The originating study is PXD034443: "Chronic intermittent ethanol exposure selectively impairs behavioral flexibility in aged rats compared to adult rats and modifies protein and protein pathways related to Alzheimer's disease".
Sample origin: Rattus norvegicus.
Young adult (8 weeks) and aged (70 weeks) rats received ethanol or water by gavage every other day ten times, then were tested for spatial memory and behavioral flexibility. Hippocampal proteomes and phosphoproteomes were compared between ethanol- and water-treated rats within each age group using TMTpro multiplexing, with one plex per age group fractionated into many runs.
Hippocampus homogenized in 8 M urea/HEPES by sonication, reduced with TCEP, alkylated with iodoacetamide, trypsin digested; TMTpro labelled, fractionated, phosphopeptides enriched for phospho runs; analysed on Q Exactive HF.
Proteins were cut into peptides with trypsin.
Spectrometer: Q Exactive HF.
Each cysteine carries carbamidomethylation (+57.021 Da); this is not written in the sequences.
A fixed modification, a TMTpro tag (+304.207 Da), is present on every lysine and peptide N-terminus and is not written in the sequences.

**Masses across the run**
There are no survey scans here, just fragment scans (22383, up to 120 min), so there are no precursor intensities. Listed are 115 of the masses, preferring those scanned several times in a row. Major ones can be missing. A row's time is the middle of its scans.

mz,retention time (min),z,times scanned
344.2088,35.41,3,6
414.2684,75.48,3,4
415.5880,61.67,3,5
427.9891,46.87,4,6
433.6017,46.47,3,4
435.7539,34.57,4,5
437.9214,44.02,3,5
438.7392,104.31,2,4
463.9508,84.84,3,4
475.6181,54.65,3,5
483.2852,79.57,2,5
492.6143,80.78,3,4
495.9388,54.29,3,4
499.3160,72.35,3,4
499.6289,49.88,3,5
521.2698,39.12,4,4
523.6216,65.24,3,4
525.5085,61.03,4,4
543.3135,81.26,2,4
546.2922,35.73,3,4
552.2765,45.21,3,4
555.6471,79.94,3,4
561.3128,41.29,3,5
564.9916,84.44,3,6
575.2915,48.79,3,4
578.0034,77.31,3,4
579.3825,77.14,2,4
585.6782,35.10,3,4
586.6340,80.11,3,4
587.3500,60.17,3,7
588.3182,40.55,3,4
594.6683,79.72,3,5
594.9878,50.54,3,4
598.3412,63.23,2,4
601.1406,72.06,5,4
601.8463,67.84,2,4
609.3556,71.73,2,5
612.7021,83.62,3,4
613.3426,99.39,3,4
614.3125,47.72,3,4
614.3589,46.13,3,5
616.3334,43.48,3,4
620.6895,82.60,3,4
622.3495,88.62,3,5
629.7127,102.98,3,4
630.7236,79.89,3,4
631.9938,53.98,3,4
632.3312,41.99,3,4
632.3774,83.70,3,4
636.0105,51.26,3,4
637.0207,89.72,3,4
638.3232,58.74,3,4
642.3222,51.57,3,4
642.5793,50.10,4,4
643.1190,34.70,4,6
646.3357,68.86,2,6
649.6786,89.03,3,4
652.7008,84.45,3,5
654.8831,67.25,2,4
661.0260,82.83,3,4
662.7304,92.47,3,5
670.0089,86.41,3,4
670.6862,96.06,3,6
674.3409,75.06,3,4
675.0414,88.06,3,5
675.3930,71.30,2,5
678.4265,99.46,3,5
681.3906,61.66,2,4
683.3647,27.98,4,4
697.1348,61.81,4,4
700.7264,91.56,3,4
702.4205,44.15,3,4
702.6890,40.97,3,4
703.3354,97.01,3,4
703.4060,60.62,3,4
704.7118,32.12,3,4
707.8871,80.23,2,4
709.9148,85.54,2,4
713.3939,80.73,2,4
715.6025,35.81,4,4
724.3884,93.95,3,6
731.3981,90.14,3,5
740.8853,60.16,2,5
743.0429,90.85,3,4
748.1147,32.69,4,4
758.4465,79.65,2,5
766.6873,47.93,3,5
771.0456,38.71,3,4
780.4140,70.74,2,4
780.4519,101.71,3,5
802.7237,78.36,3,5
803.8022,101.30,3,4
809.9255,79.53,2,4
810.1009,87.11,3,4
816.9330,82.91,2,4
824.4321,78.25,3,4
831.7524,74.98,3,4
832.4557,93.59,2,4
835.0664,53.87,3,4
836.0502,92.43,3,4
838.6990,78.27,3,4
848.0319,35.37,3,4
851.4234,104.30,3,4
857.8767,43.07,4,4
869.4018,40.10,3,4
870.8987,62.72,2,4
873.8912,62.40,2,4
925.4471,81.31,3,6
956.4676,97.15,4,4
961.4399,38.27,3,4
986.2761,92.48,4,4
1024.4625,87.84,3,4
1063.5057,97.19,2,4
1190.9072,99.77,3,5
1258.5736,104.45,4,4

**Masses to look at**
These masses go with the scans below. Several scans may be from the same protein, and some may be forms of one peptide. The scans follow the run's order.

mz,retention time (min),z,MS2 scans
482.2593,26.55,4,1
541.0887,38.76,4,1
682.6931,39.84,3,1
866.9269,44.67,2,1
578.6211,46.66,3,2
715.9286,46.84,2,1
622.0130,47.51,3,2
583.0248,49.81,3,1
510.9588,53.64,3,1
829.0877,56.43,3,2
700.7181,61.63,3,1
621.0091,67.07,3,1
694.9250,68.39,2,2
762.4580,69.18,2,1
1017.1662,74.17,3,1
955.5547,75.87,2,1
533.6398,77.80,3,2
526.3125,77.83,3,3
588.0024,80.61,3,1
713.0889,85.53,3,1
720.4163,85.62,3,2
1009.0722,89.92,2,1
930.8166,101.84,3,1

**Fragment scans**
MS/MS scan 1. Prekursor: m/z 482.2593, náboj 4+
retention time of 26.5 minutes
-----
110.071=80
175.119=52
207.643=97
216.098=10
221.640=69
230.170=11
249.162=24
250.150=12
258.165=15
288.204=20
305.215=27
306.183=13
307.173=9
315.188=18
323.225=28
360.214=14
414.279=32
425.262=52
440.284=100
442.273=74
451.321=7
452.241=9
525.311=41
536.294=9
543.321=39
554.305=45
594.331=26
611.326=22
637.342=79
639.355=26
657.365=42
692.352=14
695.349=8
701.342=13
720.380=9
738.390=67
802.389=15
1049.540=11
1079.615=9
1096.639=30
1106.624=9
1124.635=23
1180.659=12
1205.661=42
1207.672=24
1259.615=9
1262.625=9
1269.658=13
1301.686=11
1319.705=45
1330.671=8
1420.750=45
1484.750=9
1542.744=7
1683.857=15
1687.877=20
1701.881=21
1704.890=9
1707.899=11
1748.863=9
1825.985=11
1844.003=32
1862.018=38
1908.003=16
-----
Assigned peaks: -
Possible peptides: no peptide assigned

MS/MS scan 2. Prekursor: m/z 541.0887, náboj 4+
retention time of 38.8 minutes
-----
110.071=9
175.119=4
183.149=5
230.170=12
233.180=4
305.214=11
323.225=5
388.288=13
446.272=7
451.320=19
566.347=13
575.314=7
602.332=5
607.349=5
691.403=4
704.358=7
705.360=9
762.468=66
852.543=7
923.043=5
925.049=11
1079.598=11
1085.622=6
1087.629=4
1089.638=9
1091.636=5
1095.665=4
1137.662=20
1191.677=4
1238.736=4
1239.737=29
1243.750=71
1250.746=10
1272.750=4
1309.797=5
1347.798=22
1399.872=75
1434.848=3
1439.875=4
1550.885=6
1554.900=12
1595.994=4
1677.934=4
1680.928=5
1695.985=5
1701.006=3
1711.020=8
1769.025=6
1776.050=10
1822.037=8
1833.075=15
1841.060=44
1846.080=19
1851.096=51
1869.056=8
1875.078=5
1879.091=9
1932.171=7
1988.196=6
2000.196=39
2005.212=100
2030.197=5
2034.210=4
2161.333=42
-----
Assigned peaks:
451.320 → y1
566.347 → y2
762.468 → y4
1309.797 → y6
852.543 → b2
1399.872 → b4
1595.994 → b6
1711.020 → b7
2161.333 → parent
305.214 → cleaved tag
Possible peptides:
  KDKDPVN[Deamidated]K: 0.95
Source protein: Small ribosomal subunit protein eS25 (Rps25, P62853)

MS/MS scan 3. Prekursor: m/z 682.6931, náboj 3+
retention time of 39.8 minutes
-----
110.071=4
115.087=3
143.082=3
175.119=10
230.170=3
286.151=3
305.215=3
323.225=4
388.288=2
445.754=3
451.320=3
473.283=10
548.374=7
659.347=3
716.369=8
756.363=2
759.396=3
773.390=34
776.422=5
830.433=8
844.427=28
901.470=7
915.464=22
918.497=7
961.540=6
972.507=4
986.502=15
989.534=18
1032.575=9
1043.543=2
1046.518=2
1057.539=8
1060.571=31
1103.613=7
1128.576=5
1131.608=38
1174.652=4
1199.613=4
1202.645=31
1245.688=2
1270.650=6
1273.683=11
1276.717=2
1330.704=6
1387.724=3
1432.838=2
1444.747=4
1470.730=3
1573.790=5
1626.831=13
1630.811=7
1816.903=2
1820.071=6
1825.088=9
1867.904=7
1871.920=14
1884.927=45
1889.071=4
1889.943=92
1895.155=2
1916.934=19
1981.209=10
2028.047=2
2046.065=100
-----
Assigned peaks:
175.119 → y1
473.283 → y4
659.347 → y6
716.369 → y7
773.390 → y8
844.427 → y9
915.464 → y10
986.502 → y11
1057.539 → y12
1128.576 → y13
1199.613 → y14
1270.650 → y15
1470.730 → y17
1626.831 → y18
776.422 → b4
918.497 → b6
989.534 → b7
1060.571 → b8
1131.608 → b9
1202.645 → b10
1273.683 → b11
1330.704 → b12
1387.724 → b13
1444.747 → b14
1573.790 → b15
1630.811 → b16
286.151 → y2-NH3
756.363 → y8-NH3
759.396 → b4-NH3
830.433 → b5-NH3
901.470 → b6-NH3
972.507 → b7-NH3
1043.543 → b8-NH3
961.540 → a7
1032.575 → a8
1103.613 → a9
1174.652 → a10
1245.688 → a11
2046.065 → parent
115.087 → internal AA-CO
143.082 → internal AA
305.215 → cleaved tag
Possible peptides:
  DRAEAAAAAAAGGGEGLQR: 0.99
Source protein: Adenylate cyclase type 2 (Adcy2, P26769)

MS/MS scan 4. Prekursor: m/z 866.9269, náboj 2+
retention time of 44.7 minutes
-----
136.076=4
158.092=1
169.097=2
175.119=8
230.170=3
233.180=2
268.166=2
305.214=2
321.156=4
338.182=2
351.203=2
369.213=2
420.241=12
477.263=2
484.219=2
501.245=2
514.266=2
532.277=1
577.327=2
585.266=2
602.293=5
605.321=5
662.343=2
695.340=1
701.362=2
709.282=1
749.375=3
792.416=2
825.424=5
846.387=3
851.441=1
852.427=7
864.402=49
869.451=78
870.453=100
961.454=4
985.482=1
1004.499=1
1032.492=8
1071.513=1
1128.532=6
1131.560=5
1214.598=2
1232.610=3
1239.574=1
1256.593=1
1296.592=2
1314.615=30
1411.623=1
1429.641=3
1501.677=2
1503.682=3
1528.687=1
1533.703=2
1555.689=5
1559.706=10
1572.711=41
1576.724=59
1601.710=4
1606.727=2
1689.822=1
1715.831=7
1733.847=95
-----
Assigned peaks:
175.119 → y1
338.182 → y2
501.245 → y3
602.293 → y4
701.362 → y5
869.451 → y7
1071.513 → y9
1128.532 → y10
1256.593 → y11
420.241 → b1
477.263 → b2
605.321 → b3
662.343 → b4
749.375 → b5
864.402 → b6
961.454 → b7
1032.492 → b8
1131.560 → b9
1232.610 → b10
158.092 → y1-NH3
321.156 → y2-NH3
484.219 → y3-NH3
585.266 → y4-NH3
851.441 → y7-H2O
852.427 → y7-NH3
1239.574 → y11-NH3
1296.592 → y12-NH3
846.387 → b6-H2O
1214.598 → b10-H2O
577.327 → a3
1004.499 → a8
268.166 → internal PAV
369.213 → internal PAVT
532.277 → internal PAVTY
695.340 → internal PAVTYY
136.076 → imm(Y)
305.214 → cleaved tag
Possible peptides:
  N[Deamidated]GQGSDPAVTYYR: 0.98
Source protein: Cytochrome b5 type B (Cyb5b, P04166)

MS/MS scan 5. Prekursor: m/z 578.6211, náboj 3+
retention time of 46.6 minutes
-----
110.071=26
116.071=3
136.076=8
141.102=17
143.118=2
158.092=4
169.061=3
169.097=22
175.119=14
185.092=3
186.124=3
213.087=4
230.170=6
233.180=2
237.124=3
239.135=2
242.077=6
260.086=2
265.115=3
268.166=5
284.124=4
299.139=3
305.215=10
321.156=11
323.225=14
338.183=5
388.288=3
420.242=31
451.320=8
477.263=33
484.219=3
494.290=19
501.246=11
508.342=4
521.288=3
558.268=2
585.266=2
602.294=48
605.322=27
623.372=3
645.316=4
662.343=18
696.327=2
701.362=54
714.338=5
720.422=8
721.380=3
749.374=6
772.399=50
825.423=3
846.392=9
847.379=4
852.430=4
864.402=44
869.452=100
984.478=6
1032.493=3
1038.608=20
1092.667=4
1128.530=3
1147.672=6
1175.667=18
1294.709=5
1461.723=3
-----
Assigned peaks:
175.119 → y1
338.183 → y2
501.246 → y3
602.294 → y4
701.362 → y5
772.399 → y6
869.452 → y7
984.478 → y8
1128.530 → y10
420.242 → b1
477.263 → b2
605.322 → b3
662.343 → b4
749.374 → b5
864.402 → b6
1032.493 → b8
158.092 → y1-NH3
321.156 → y2-NH3
484.219 → y3-NH3
585.266 → y4-NH3
852.430 → y7-NH3
645.316 → b4-NH3
846.392 → b6-H2O
847.379 → b6-NH3
721.380 → a5
141.102 → internal PA-CO
169.097 → internal PA
185.092 → internal DP-CO
213.087 → internal DP
242.077 → internal GSD-H2O
260.086 → internal GSD
268.166 → internal PAV
284.124 → internal DPA
136.076 → imm(Y)
305.215 → cleaved tag
Possible peptides:
  N[Deamidated]GQGSDPAVTYYR via the M+1 peak: 0.90
Source protein: Cytochrome b5 type B (Cyb5b, P04166)

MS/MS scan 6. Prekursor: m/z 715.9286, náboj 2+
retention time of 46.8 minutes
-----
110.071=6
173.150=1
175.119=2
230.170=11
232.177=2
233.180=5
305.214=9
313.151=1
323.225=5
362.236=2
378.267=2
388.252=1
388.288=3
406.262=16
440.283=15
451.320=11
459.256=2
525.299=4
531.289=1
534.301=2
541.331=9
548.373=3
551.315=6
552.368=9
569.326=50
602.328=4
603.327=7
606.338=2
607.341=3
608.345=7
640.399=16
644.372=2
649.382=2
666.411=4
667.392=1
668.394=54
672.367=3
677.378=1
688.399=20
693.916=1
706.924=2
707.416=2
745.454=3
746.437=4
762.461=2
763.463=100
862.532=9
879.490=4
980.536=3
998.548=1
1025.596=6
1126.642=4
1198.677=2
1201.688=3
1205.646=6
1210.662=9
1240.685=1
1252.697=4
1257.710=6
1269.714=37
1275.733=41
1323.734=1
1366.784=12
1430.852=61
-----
Assigned peaks:
451.320 → y1
552.368 → y2
666.411 → y3
763.463 → y4
862.532 → y5
1025.596 → y6
406.262 → b1
569.326 → b2
668.394 → b3
879.490 → b5
980.536 → b6
649.382 → y3-NH3
745.454 → y4-H2O
746.437 → y4-NH3
551.315 → b2-H2O
378.267 → a1
541.331 → a2
640.399 → a3
706.924 → parent-H2O^2
707.416 → parent-NH3^2
1430.852 → parent
313.151 → internal PNT
305.214 → cleaved tag
Possible peptides:
  TYVPNTK: 0.99
Source protein: Calcium-binding and coiled-coil domain-containing protein 1 (Calcoco1, Q66HR5)

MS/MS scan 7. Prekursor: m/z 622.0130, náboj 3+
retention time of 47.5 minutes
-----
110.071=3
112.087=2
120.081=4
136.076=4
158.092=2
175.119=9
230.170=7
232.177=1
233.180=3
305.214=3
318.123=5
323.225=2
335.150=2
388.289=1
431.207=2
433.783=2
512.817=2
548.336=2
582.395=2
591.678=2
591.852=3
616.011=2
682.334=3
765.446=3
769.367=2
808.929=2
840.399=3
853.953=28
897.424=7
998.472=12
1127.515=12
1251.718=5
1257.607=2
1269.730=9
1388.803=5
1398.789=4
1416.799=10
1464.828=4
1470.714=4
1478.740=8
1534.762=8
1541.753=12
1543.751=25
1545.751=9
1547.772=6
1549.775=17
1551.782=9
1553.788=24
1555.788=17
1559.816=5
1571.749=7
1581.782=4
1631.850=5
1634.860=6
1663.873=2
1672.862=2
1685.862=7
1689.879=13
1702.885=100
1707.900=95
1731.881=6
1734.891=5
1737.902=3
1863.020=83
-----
Assigned peaks:
175.119 → y1
335.150 → y2
682.334 → y5
769.367 → y6
840.399 → y7
897.424 → y8
998.472 → y9
1127.515 → y10
433.783 → b2^2
512.817 → b4^2
548.336 → b5^2
591.852 → b6^2
1269.730 → b7
1416.799 → b8
765.446 → b9^2
158.092 → y1-NH3
318.123 → y2-NH3
431.207 → y3-NH3
1251.718 → b7-H2O
1398.789 → b8-H2O
1388.803 → a8
616.011 → parent-H2O^3
112.087 → imm(R-NH3)
120.081 → imm(F)
305.214 → cleaved tag
Possible peptides:
  KETGASSFLCR: 0.99
Source protein: Tripeptidyl-peptidase 2 (Tpp2, Q64560)

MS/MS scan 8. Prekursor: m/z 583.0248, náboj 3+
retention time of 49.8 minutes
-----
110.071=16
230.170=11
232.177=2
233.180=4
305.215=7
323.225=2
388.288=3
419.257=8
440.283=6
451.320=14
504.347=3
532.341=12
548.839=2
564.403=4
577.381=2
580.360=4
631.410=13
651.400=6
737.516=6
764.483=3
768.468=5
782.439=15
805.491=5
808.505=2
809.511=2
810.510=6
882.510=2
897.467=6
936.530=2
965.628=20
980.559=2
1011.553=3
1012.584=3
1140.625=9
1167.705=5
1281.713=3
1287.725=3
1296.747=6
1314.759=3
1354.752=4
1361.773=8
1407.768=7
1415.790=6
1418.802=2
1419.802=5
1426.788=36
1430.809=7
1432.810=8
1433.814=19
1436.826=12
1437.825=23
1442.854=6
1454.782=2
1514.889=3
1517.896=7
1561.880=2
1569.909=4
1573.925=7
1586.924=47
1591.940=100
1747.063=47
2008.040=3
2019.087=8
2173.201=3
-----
Assigned peaks:
451.320 → y1
580.360 → y2
651.400 → y3
782.439 → y4
897.467 → y5
737.516 → b1
965.628 → b3
548.839 → b4^2
1167.705 → b5
1296.747 → b6
1747.063 → parent
305.215 → cleaved tag
Possible peptides:
  KLDMAEK: 0.90
Source protein: Type II inositol 1,4,5-trisphosphate 5-phosphatase (Inpp5b, D4A2N2)

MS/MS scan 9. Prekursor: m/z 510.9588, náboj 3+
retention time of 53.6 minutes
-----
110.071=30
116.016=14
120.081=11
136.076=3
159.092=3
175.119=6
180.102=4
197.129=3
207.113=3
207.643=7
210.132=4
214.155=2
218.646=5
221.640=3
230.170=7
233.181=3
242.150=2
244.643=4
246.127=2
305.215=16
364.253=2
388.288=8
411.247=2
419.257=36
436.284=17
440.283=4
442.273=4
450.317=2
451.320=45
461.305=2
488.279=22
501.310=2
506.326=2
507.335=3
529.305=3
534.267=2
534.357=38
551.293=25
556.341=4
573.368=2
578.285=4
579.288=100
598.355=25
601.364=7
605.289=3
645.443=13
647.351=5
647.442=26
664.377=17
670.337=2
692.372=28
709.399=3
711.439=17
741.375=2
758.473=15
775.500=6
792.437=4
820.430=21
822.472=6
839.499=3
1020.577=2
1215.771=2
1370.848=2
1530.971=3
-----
Assigned peaks:
451.320 → y1
598.355 → y2
711.439 → y3
839.499 → y4
419.257 → b1
579.288 → b2
692.372 → b3
820.430 → b4
534.357 → y2-CH4SO
647.442 → y3-CH4SO
775.500 → y4-CH4SO
822.472 → y4-NH3
551.293 → a2
664.377 → a3
792.437 → a4
214.155 → internal IQ-CO
242.150 → internal IQ
305.215 → cleaved tag
Possible peptides:
  NCIQLM[Oxidation]K: 0.99
Source protein: Tripeptidyl-peptidase 2 (Tpp2, Q64560)

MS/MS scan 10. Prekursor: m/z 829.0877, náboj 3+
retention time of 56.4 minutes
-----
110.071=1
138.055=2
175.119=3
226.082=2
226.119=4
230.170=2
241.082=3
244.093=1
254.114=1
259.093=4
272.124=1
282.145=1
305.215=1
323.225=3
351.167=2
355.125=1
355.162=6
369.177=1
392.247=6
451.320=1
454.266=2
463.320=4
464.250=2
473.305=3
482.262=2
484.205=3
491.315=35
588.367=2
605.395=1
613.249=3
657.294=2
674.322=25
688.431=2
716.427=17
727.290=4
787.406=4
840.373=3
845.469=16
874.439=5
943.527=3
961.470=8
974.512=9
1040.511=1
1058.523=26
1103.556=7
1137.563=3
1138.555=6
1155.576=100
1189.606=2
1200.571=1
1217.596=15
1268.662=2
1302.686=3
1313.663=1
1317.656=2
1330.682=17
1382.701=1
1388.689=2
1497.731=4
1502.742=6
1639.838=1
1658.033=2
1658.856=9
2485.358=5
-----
Assigned peaks:
175.119 → y1
674.322 → y6
787.406 → y7
874.439 → y8
961.470 → y9
1058.523 → y10
1155.576 → y11
1268.662 → y12
1382.701 → y13
392.247 → b1
491.315 → b2
588.367 → b3
716.427 → b4
845.469 → b5
974.512 → b6
1103.556 → b7
1217.596 → b8
1330.682 → b9
657.294 → y6-NH3
1040.511 → y10-H2O
1137.563 → y11-H2O
1138.555 → y11-NH3
473.305 → b2-H2O
1200.571 → b8-NH3
1313.663 → b9-NH3
463.320 → a2
688.431 → a4
1189.606 → a8
1302.686 → a9
226.082 → internal EN-H2O
226.119 → internal PQ
241.082 → internal EE-H2O
244.093 → internal EN
254.114 → internal PSS-H2O
259.093 → internal EE
272.124 → internal PSS
282.145 → internal PPS
355.162 → internal PQE
369.177 → internal PPSS
482.262 → internal PPSSL
484.205 → internal PQEE
613.249 → internal PQEEE
727.290 → internal PQEEEN
305.215 → cleaved tag
Possible peptides:
  SVPQEEENLPPSSLPSNNSR: 0.99
Source protein: Fragile X messenger ribonucleoprotein 1 (Fmr1, Q80WE1)

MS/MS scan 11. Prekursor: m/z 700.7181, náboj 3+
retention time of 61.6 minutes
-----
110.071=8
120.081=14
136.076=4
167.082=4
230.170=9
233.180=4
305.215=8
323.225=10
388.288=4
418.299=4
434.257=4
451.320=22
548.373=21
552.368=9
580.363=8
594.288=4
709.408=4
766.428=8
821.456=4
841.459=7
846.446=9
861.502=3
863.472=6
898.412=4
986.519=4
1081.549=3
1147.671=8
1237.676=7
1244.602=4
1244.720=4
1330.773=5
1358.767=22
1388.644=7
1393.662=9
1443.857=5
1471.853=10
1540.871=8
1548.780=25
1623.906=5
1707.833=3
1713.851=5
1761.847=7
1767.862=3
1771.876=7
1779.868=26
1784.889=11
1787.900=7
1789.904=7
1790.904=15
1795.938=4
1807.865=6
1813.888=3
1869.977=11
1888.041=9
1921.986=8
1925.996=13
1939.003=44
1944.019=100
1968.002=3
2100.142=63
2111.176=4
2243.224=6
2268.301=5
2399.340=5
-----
Assigned peaks:
451.320 → y1
552.368 → y2
841.459 → y5
1237.676 → y8
434.257 → b1
594.288 → b2
863.472 → b4
1548.780 → b10
846.446 → b4-NH3
2100.142 → parent
305.215 → cleaved tag
Possible peptides:
  ECLRPWLSSDTK: 0.90
Source protein: Type II inositol 1,4,5-trisphosphate 5-phosphatase (Inpp5b, D4A2N2)

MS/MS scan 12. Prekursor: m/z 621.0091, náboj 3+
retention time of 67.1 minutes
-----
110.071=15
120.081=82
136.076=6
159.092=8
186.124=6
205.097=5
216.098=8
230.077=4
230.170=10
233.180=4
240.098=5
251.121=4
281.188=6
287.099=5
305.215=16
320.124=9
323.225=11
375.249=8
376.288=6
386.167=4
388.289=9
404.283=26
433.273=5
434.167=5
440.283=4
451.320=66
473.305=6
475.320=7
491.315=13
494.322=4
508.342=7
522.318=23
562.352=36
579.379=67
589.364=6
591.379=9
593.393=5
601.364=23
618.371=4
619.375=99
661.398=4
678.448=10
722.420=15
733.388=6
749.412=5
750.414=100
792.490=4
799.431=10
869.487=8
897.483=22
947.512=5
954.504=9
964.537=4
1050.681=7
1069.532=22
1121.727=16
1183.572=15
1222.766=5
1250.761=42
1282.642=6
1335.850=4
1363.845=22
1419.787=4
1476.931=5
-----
Assigned peaks:
451.320 → y1
579.379 → y2
678.448 → y3
792.490 → y4
964.537 → y6
404.283 → b1
491.315 → b2
619.375 → b3
750.414 → b4
897.483 → b5
954.504 → b6
1069.532 → b7
1183.572 → b8
1282.642 → b9
562.352 → y2-NH3
947.512 → y6-NH3
473.305 → b2-H2O
601.364 → b3-H2O
733.388 → b4-NH3
376.288 → a1
591.379 → a3
722.420 → a4
869.487 → a5
205.097 → internal FG
216.098 → internal SQ
230.077 → internal DN
287.099 → internal GDN
320.124 → internal FGD
386.167 → internal GDNV
434.167 → internal FGDN
120.081 → imm(F)
305.215 → cleaved tag
Possible peptides:
  VSQMFGDNVQK: 0.99
Source protein: Apolipoprotein A-IV (Apoa4, P02651)

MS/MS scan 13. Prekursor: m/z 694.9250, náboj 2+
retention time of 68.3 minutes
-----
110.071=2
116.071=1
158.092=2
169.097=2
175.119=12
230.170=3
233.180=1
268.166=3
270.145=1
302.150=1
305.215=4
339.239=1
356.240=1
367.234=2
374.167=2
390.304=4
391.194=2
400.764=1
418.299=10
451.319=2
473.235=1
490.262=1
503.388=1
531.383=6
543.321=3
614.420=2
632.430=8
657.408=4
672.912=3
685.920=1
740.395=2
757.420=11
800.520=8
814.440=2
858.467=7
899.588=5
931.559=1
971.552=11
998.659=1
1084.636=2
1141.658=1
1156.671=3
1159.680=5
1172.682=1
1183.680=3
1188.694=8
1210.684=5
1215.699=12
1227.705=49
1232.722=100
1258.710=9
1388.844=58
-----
Assigned peaks:
175.119 → y1
391.194 → y3
490.262 → y4
757.420 → y7
858.467 → y8
971.552 → y9
418.299 → b1
531.383 → b2
632.430 → b3
800.520 → b5
899.588 → b6
998.659 → b7
158.092 → y1-NH3
374.167 → y3-NH3
473.235 → y4-NH3
740.395 → y7-NH3
614.420 → b3-H2O
390.304 → a1
503.388 → a2
685.920 → parent-H2O^2
1388.844 → parent
268.166 → internal PAV
270.145 → internal TPA
367.234 → internal PAVV
305.215 → cleaved tag
Possible peptides:
  LITPAVVSER: 0.99
Source protein: Small ribosomal subunit protein eS25 (Rps25, P62853)

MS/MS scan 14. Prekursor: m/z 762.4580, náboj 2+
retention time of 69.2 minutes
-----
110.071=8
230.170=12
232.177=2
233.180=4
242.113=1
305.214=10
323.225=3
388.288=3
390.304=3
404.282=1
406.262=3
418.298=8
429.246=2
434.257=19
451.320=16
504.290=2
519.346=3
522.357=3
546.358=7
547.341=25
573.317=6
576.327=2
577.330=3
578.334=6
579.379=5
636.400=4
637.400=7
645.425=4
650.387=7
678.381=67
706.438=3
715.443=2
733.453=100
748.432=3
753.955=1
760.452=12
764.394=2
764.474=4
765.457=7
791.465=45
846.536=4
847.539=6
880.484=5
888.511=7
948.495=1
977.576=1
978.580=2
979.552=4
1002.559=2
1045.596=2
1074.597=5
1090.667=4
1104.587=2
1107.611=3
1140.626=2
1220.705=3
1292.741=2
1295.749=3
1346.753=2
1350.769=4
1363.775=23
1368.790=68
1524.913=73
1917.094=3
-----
Assigned peaks:
451.320 → y1
522.357 → y2
579.379 → y3
636.400 → y4
733.453 → y5
846.536 → y6
977.576 → y7
1090.667 → y8
434.257 → b1
547.341 → b2
678.381 → b3
791.465 → b4
888.511 → b5
1002.559 → b7
406.262 → a1
519.346 → a2
650.387 → a3
305.214 → cleaved tag
Possible peptides:
  ELMIPGGAK: 0.99
Source protein: Dihydropyrimidinase-related protein 5 (Dpysl5, Q9JHU0)

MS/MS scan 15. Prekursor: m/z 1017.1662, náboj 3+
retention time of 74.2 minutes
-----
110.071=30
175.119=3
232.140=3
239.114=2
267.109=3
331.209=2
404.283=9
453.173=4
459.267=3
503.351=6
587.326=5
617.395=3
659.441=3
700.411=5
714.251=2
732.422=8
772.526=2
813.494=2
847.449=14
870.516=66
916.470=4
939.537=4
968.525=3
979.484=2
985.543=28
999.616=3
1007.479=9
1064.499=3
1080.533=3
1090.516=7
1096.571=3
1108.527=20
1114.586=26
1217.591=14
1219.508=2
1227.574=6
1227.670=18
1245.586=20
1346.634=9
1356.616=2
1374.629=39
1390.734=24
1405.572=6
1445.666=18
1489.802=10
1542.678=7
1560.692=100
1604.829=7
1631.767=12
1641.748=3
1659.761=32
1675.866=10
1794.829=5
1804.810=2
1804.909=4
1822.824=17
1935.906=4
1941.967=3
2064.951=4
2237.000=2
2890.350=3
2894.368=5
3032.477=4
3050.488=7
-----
Assigned peaks:
175.119 → y1
232.140 → y2
331.209 → y3
459.267 → y4
587.326 → y5
700.411 → y6
813.494 → y7
870.516 → y8
985.543 → y9
1114.586 → y10
1227.670 → y11
1390.734 → y12
1489.802 → y13
1604.829 → y14
1675.866 → y15
1804.909 → y16
1941.967 → y17
404.283 → b1
503.351 → b2
617.395 → b3
732.422 → b4
847.449 → b5
1007.479 → b6
1108.527 → b7
1245.586 → b8
1374.629 → b9
1445.666 → b10
1560.692 → b11
1659.761 → b12
1822.824 → b13
1935.906 → b14
2064.951 → b15
2237.000 → b17
968.525 → y9-NH3
1096.571 → y10-H2O
1090.516 → b7-H2O
1227.574 → b8-H2O
1356.616 → b9-H2O
1542.678 → b11-H2O
1641.748 → b12-H2O
1804.810 → b13-H2O
979.484 → a6
1080.533 → a7
1217.591 → a8
1346.634 → a9
1631.767 → a12
1794.829 → a13
239.114 → internal TH
267.109 → internal HE
453.173 → internal HEAD
110.071 → imm(H)
Possible peptides:
  VVNDDCTHEADVYIEN[Deamidated]GIIQQVGR: 0.99
Source protein: Dihydropyrimidinase-related protein 5 (Dpysl5, Q9JHU0)

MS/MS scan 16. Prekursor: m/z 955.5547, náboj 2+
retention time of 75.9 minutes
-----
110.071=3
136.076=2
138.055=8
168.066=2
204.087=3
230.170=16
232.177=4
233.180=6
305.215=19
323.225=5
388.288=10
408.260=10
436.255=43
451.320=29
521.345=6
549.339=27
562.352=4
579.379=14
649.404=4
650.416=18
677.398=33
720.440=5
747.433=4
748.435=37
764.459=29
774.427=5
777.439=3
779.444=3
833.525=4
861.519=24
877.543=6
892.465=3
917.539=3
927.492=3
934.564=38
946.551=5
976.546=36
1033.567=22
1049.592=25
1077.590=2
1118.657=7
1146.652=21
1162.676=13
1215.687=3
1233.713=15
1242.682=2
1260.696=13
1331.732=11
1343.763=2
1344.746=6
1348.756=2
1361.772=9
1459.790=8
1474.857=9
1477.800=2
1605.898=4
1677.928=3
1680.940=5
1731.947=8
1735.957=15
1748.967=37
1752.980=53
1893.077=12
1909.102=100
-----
Assigned peaks:
451.320 → y1
579.379 → y2
650.416 → y3
764.459 → y4
877.543 → y5
934.564 → y6
1049.592 → y7
1162.676 → y8
1233.713 → y9
1361.772 → y10
1474.857 → y11
436.255 → b1
549.339 → b2
677.398 → b3
748.435 → b4
861.519 → b5
976.546 → b6
1033.567 → b7
1146.652 → b8
1260.696 → b9
1331.732 → b10
1459.790 → b11
562.352 → y2-NH3
747.433 → y4-NH3
917.539 → y6-NH3
1343.763 → y10-H2O
1344.746 → y10-NH3
1242.682 → b9-H2O
408.260 → a1
521.345 → a2
649.404 → a3
720.440 → a4
833.525 → a5
1118.657 → a8
946.551 → parent-H2O^2
305.215 → cleaved tag
Possible peptides:
  MIQAIDGINAQK: 0.99
Source protein: Adenylate cyclase type 2 (Adcy2, P26769)

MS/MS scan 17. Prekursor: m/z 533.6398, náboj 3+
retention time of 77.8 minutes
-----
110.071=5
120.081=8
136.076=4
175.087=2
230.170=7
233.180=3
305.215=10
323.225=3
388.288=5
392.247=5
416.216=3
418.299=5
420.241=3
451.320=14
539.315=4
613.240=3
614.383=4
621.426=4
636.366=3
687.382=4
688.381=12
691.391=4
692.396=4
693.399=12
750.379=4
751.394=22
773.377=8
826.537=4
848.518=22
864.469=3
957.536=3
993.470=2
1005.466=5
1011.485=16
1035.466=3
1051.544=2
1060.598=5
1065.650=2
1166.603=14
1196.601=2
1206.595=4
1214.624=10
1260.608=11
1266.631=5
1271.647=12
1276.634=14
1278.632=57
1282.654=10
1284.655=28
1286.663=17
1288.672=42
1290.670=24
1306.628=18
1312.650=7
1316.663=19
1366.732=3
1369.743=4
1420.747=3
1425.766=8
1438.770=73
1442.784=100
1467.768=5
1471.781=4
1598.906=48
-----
Assigned peaks:
451.320 → y1
614.383 → y2
826.537 → y4
1060.598 → y6
392.247 → b1
539.315 → b2
636.366 → b3
773.377 → b4
1598.906 → parent
120.081 → imm(F)
136.076 → imm(Y)
305.215 → cleaved tag
Possible peptides:
  SFPDIVYK and a sodium ion in place of a proton (+21.982 Da), position not fixed by the fragments: 0.40
Source protein: Dihydropyrimidinase-related protein 5 (Dpysl5, Q9JHU0), if the peptide is right

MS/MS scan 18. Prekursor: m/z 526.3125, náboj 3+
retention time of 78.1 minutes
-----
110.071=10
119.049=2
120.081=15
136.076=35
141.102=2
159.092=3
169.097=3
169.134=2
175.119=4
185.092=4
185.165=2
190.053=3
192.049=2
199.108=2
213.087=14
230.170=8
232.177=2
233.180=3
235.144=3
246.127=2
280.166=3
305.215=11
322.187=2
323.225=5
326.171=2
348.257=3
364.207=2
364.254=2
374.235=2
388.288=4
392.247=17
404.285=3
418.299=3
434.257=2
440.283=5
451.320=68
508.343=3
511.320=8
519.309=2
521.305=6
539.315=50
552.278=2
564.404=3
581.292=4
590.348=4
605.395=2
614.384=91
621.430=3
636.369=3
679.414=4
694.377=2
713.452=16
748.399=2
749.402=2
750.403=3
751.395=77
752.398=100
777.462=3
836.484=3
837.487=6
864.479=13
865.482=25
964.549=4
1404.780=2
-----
Assigned peaks:
451.320 → y1
614.384 → y2
713.452 → y3
392.247 → b1
539.315 → b2
636.369 → b3
751.395 → b4
864.479 → b5
521.305 → b2-H2O
364.254 → a1
511.320 → a2
836.484 → a5
185.092 → internal PD-CO
213.087 → internal PD
326.171 → internal PDI
120.081 → imm(F)
136.076 → imm(Y)
305.215 → cleaved tag
Possible peptides:
  SFPDIVYK: 0.99
Source protein: Dihydropyrimidinase-related protein 5 (Dpysl5, Q9JHU0)

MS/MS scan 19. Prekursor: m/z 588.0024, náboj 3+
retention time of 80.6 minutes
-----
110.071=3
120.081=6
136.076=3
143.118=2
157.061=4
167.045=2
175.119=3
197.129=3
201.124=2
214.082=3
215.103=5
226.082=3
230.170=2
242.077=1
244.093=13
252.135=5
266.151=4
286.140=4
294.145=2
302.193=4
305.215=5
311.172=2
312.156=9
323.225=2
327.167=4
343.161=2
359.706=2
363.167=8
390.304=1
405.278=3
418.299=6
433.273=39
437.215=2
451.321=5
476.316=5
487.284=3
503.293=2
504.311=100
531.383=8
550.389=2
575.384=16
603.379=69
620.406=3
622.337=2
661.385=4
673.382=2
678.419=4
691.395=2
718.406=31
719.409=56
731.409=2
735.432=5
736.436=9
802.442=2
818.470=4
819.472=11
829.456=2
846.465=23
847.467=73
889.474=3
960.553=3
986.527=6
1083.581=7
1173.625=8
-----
Assigned peaks:
175.119 → y1
503.293 → y4
731.409 → y6
802.442 → y7
889.474 → y8
986.527 → y9
1083.581 → y10
418.299 → b1
531.383 → b2
678.419 → b3
390.304 → a1
305.215 → cleaved tag
Possible peptides:
  IIM[Oxidation]PPSALDQLSR via the M+1 peak: 0.90
Source protein: Ubiquitin recognition factor in ER-associated degradation protein 1 (Ufd1, Q9ES53)

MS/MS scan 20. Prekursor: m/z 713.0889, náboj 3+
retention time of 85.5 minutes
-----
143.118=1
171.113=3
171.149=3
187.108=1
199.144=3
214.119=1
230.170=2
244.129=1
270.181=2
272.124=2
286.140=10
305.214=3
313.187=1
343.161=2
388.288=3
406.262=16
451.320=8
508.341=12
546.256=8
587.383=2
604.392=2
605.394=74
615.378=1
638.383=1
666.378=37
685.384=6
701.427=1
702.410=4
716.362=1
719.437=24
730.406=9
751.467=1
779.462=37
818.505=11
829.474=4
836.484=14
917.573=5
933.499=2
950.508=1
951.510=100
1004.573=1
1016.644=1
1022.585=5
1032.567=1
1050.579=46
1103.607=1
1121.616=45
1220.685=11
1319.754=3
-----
Assigned peaks:
451.320 → y1
508.341 → y2
605.394 → y3
719.437 → y4
818.505 → y5
917.573 → y6
1016.644 → y7
406.262 → b1
666.378 → b3
779.462 → b4
836.484 → b5
951.510 → b6
1050.579 → b7
1121.616 → b8
1220.685 → b9
1319.754 → b10
587.383 → y3-H2O
701.427 → y4-H2O
702.410 → y4-NH3
933.499 → b6-H2O
1032.567 → b7-H2O
1103.607 → b8-H2O
638.383 → a3
751.467 → a4
1022.585 → a7
143.118 → internal LG-CO
171.113 → internal LG
171.149 → internal VV-CO
199.144 → internal VV
214.119 → internal VN
270.181 → internal VAV
272.124 → internal GDV
286.140 → internal LGD
313.187 → internal VVN
343.161 → internal GDVA
546.256 → internal PYLGD
305.214 → cleaved tag
Possible peptides:
  TPYLGDVAVVVNPGK: 0.99
Source protein: Dihydropyrimidinase-related protein 5 (Dpysl5, Q9JHU0)

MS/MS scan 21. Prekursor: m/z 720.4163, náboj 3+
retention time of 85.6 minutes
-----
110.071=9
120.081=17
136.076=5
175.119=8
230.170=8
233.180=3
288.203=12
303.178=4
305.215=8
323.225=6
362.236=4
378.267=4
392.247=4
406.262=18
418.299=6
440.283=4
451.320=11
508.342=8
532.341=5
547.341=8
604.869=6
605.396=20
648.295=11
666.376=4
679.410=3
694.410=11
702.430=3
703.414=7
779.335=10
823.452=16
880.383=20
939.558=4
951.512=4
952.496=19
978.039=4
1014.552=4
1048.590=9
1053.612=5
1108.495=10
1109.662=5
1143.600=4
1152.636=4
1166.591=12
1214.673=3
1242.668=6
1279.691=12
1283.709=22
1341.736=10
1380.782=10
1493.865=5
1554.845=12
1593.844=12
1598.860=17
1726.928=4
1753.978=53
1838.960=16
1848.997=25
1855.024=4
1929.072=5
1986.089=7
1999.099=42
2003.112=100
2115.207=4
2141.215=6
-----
Assigned peaks: -
Possible peptides: no reliable match

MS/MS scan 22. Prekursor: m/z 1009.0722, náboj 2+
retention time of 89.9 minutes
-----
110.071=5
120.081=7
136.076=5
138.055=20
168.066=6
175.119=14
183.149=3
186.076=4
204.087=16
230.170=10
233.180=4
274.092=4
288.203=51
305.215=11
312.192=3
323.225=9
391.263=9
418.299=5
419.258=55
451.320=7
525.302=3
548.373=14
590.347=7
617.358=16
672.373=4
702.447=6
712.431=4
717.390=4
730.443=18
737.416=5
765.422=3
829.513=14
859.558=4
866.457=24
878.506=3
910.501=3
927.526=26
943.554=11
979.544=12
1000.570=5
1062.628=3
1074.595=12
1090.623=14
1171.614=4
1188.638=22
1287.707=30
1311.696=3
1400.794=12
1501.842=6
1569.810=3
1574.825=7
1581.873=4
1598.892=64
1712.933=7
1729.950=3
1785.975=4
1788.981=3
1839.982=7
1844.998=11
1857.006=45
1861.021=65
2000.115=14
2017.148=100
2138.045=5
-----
Assigned peaks:
175.119 → y1
288.203 → y2
717.390 → y6
927.526 → y8
1074.595 → y9
1188.638 → y10
1287.707 → y11
1400.794 → y12
1501.842 → y13
1598.892 → y14
419.258 → b1
617.358 → b3
730.443 → b4
829.513 → b5
943.554 → b6
1090.623 → b7
1729.950 → b13
910.501 → y8-NH3
1171.614 → y10-NH3
1581.873 → y14-NH3
712.431 → b4-H2O
1712.933 → b13-NH3
391.263 → a1
702.447 → a4
1062.628 → a7
1000.570 → parent-NH3^2
2017.148 → parent
312.192 → internal PTI
525.302 → internal PTIVN
672.373 → internal PTIVNF
120.081 → imm(F)
305.215 → cleaved tag
Possible peptides:
  NPTIVNFPITNVDLR: 0.99
Source protein: Ubiquitin carboxyl-terminal hydrolase 39 (Usp39, A6IAA2)

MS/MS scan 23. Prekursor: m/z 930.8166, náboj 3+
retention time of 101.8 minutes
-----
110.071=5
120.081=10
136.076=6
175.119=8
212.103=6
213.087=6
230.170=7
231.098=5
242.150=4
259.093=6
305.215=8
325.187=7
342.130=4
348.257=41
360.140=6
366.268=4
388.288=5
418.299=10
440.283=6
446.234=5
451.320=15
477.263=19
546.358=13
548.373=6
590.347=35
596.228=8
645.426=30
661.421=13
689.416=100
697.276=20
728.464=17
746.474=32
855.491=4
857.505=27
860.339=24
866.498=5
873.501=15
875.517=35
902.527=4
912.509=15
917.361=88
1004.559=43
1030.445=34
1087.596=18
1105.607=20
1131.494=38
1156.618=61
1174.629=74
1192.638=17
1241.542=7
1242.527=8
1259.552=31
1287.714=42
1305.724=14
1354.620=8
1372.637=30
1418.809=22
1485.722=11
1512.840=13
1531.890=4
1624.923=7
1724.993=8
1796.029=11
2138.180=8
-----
Assigned peaks:
175.119 → y1
596.228 → y4
697.276 → y5
860.339 → y6
917.361 → y7
1030.445 → y8
1131.494 → y9
1259.552 → y10
1372.637 → y11
1485.722 → y12
418.299 → b1
546.358 → b2
645.426 → b3
746.474 → b4
875.517 → b5
1004.559 → b6
1105.607 → b7
1192.638 → b8
1305.724 → b9
1418.809 → b10
1531.890 → b11
1241.542 → y10-H2O
1242.527 → y10-NH3
1354.620 → y11-H2O
728.464 → b4-H2O
857.505 → b5-H2O
1087.596 → b7-H2O
1174.629 → b8-H2O
1287.714 → b9-H2O
213.087 → internal TE-H2O
231.098 → internal TE
242.150 → internal LQ
259.093 → internal EE
342.130 → internal TEE-H2O
360.140 → internal TEE
136.076 → imm(Y)
305.215 → cleaved tag
Possible peptides:
  IQVTEETSLILQTLGYTCTCR: 0.99
Source protein: Adenylate cyclase type 2 (Adcy2, P26769)

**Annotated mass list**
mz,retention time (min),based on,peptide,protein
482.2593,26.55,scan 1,unassigned,-
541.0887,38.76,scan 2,KDKDPVN[Deamidated]K,Rps25
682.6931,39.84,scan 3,DRAEAAAAAAAGGGEGLQR,Adcy2
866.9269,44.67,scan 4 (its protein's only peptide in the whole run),N[Deamidated]GQGSDPAVTYYR,Cyb5b (rests on one peptide)
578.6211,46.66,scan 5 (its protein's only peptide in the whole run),N[Deamidated]GQGSDPAVTYYR via the M+1 peak,Cyb5b (rests on one peptide)
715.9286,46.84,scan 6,TYVPNTK,Calcoco1
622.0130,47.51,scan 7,KETGASSFLCR,Tpp2
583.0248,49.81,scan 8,KLDMAEK,Inpp5b
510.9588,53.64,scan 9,NCIQLM[Oxidation]K,Tpp2
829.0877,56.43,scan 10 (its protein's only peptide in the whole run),SVPQEEENLPPSSLPSNNSR,Fmr1 (rests on one peptide)
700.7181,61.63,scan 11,ECLRPWLSSDTK,Inpp5b
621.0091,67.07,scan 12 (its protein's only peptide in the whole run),VSQMFGDNVQK,Apoa4 (rests on one peptide)
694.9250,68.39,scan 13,LITPAVVSER,Rps25
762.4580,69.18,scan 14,ELMIPGGAK,Dpysl5
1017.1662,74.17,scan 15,VVNDDCTHEADVYIEN[Deamidated]GIIQQVGR,Dpysl5
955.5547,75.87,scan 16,MIQAIDGINAQK,Adcy2
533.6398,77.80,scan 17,SFPDIVYK with a sodium ion in place of a proton (+21.982 Da) (unlocalised) (only a guess),"Dpysl5, if the peptide is right"
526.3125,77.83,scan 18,SFPDIVYK,Dpysl5
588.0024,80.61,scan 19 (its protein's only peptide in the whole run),IIM[Oxidation]PPSALDQLSR via the M+1 peak,Ufd1 (rests on one peptide)
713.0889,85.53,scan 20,TPYLGDVAVVVNPGK,Dpysl5
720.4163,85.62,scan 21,unassigned,-
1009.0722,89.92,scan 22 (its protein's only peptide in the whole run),NPTIVNFPITNVDLR,Usp39 (rests on one peptide)
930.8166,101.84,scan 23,IQVTEETSLILQTLGYTCTCR,Adcy2

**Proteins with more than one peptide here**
- Scans 2 and 13: 2 peptides of Small ribosomal subunit protein eS25 (Rps25, P62853). These scans cover residues 18-25 and 67-76 of its 125 residues.
- Scans 3, 16 and 23: 3 peptides of Adenylate cyclase type 2 (Adcy2, P26769). These scans cover residues 9-27, 556-567 and 1039-1059 of its 1090 residues.
- Scans 7 and 9: 2 peptides of Tripeptidyl-peptidase 2 (Tpp2, Q64560). These scans cover residues 19-29 and 1217-1223 of its 1249 residues.
- Scans 8 and 11: 2 peptides of Type II inositol 1,4,5-trisphosphate 5-phosphatase (Inpp5b, D4A2N2). These scans cover residues 364-375 and 975-981 of its 996 residues.
- Scans 14, 15, 18 and 20: 4 peptides of Dihydropyrimidinase-related protein 5 (Dpysl5, Q9JHU0). These scans cover residues 17-49, 466-473 and 490-504 of its 564 residues. Scan 17 may belong here too.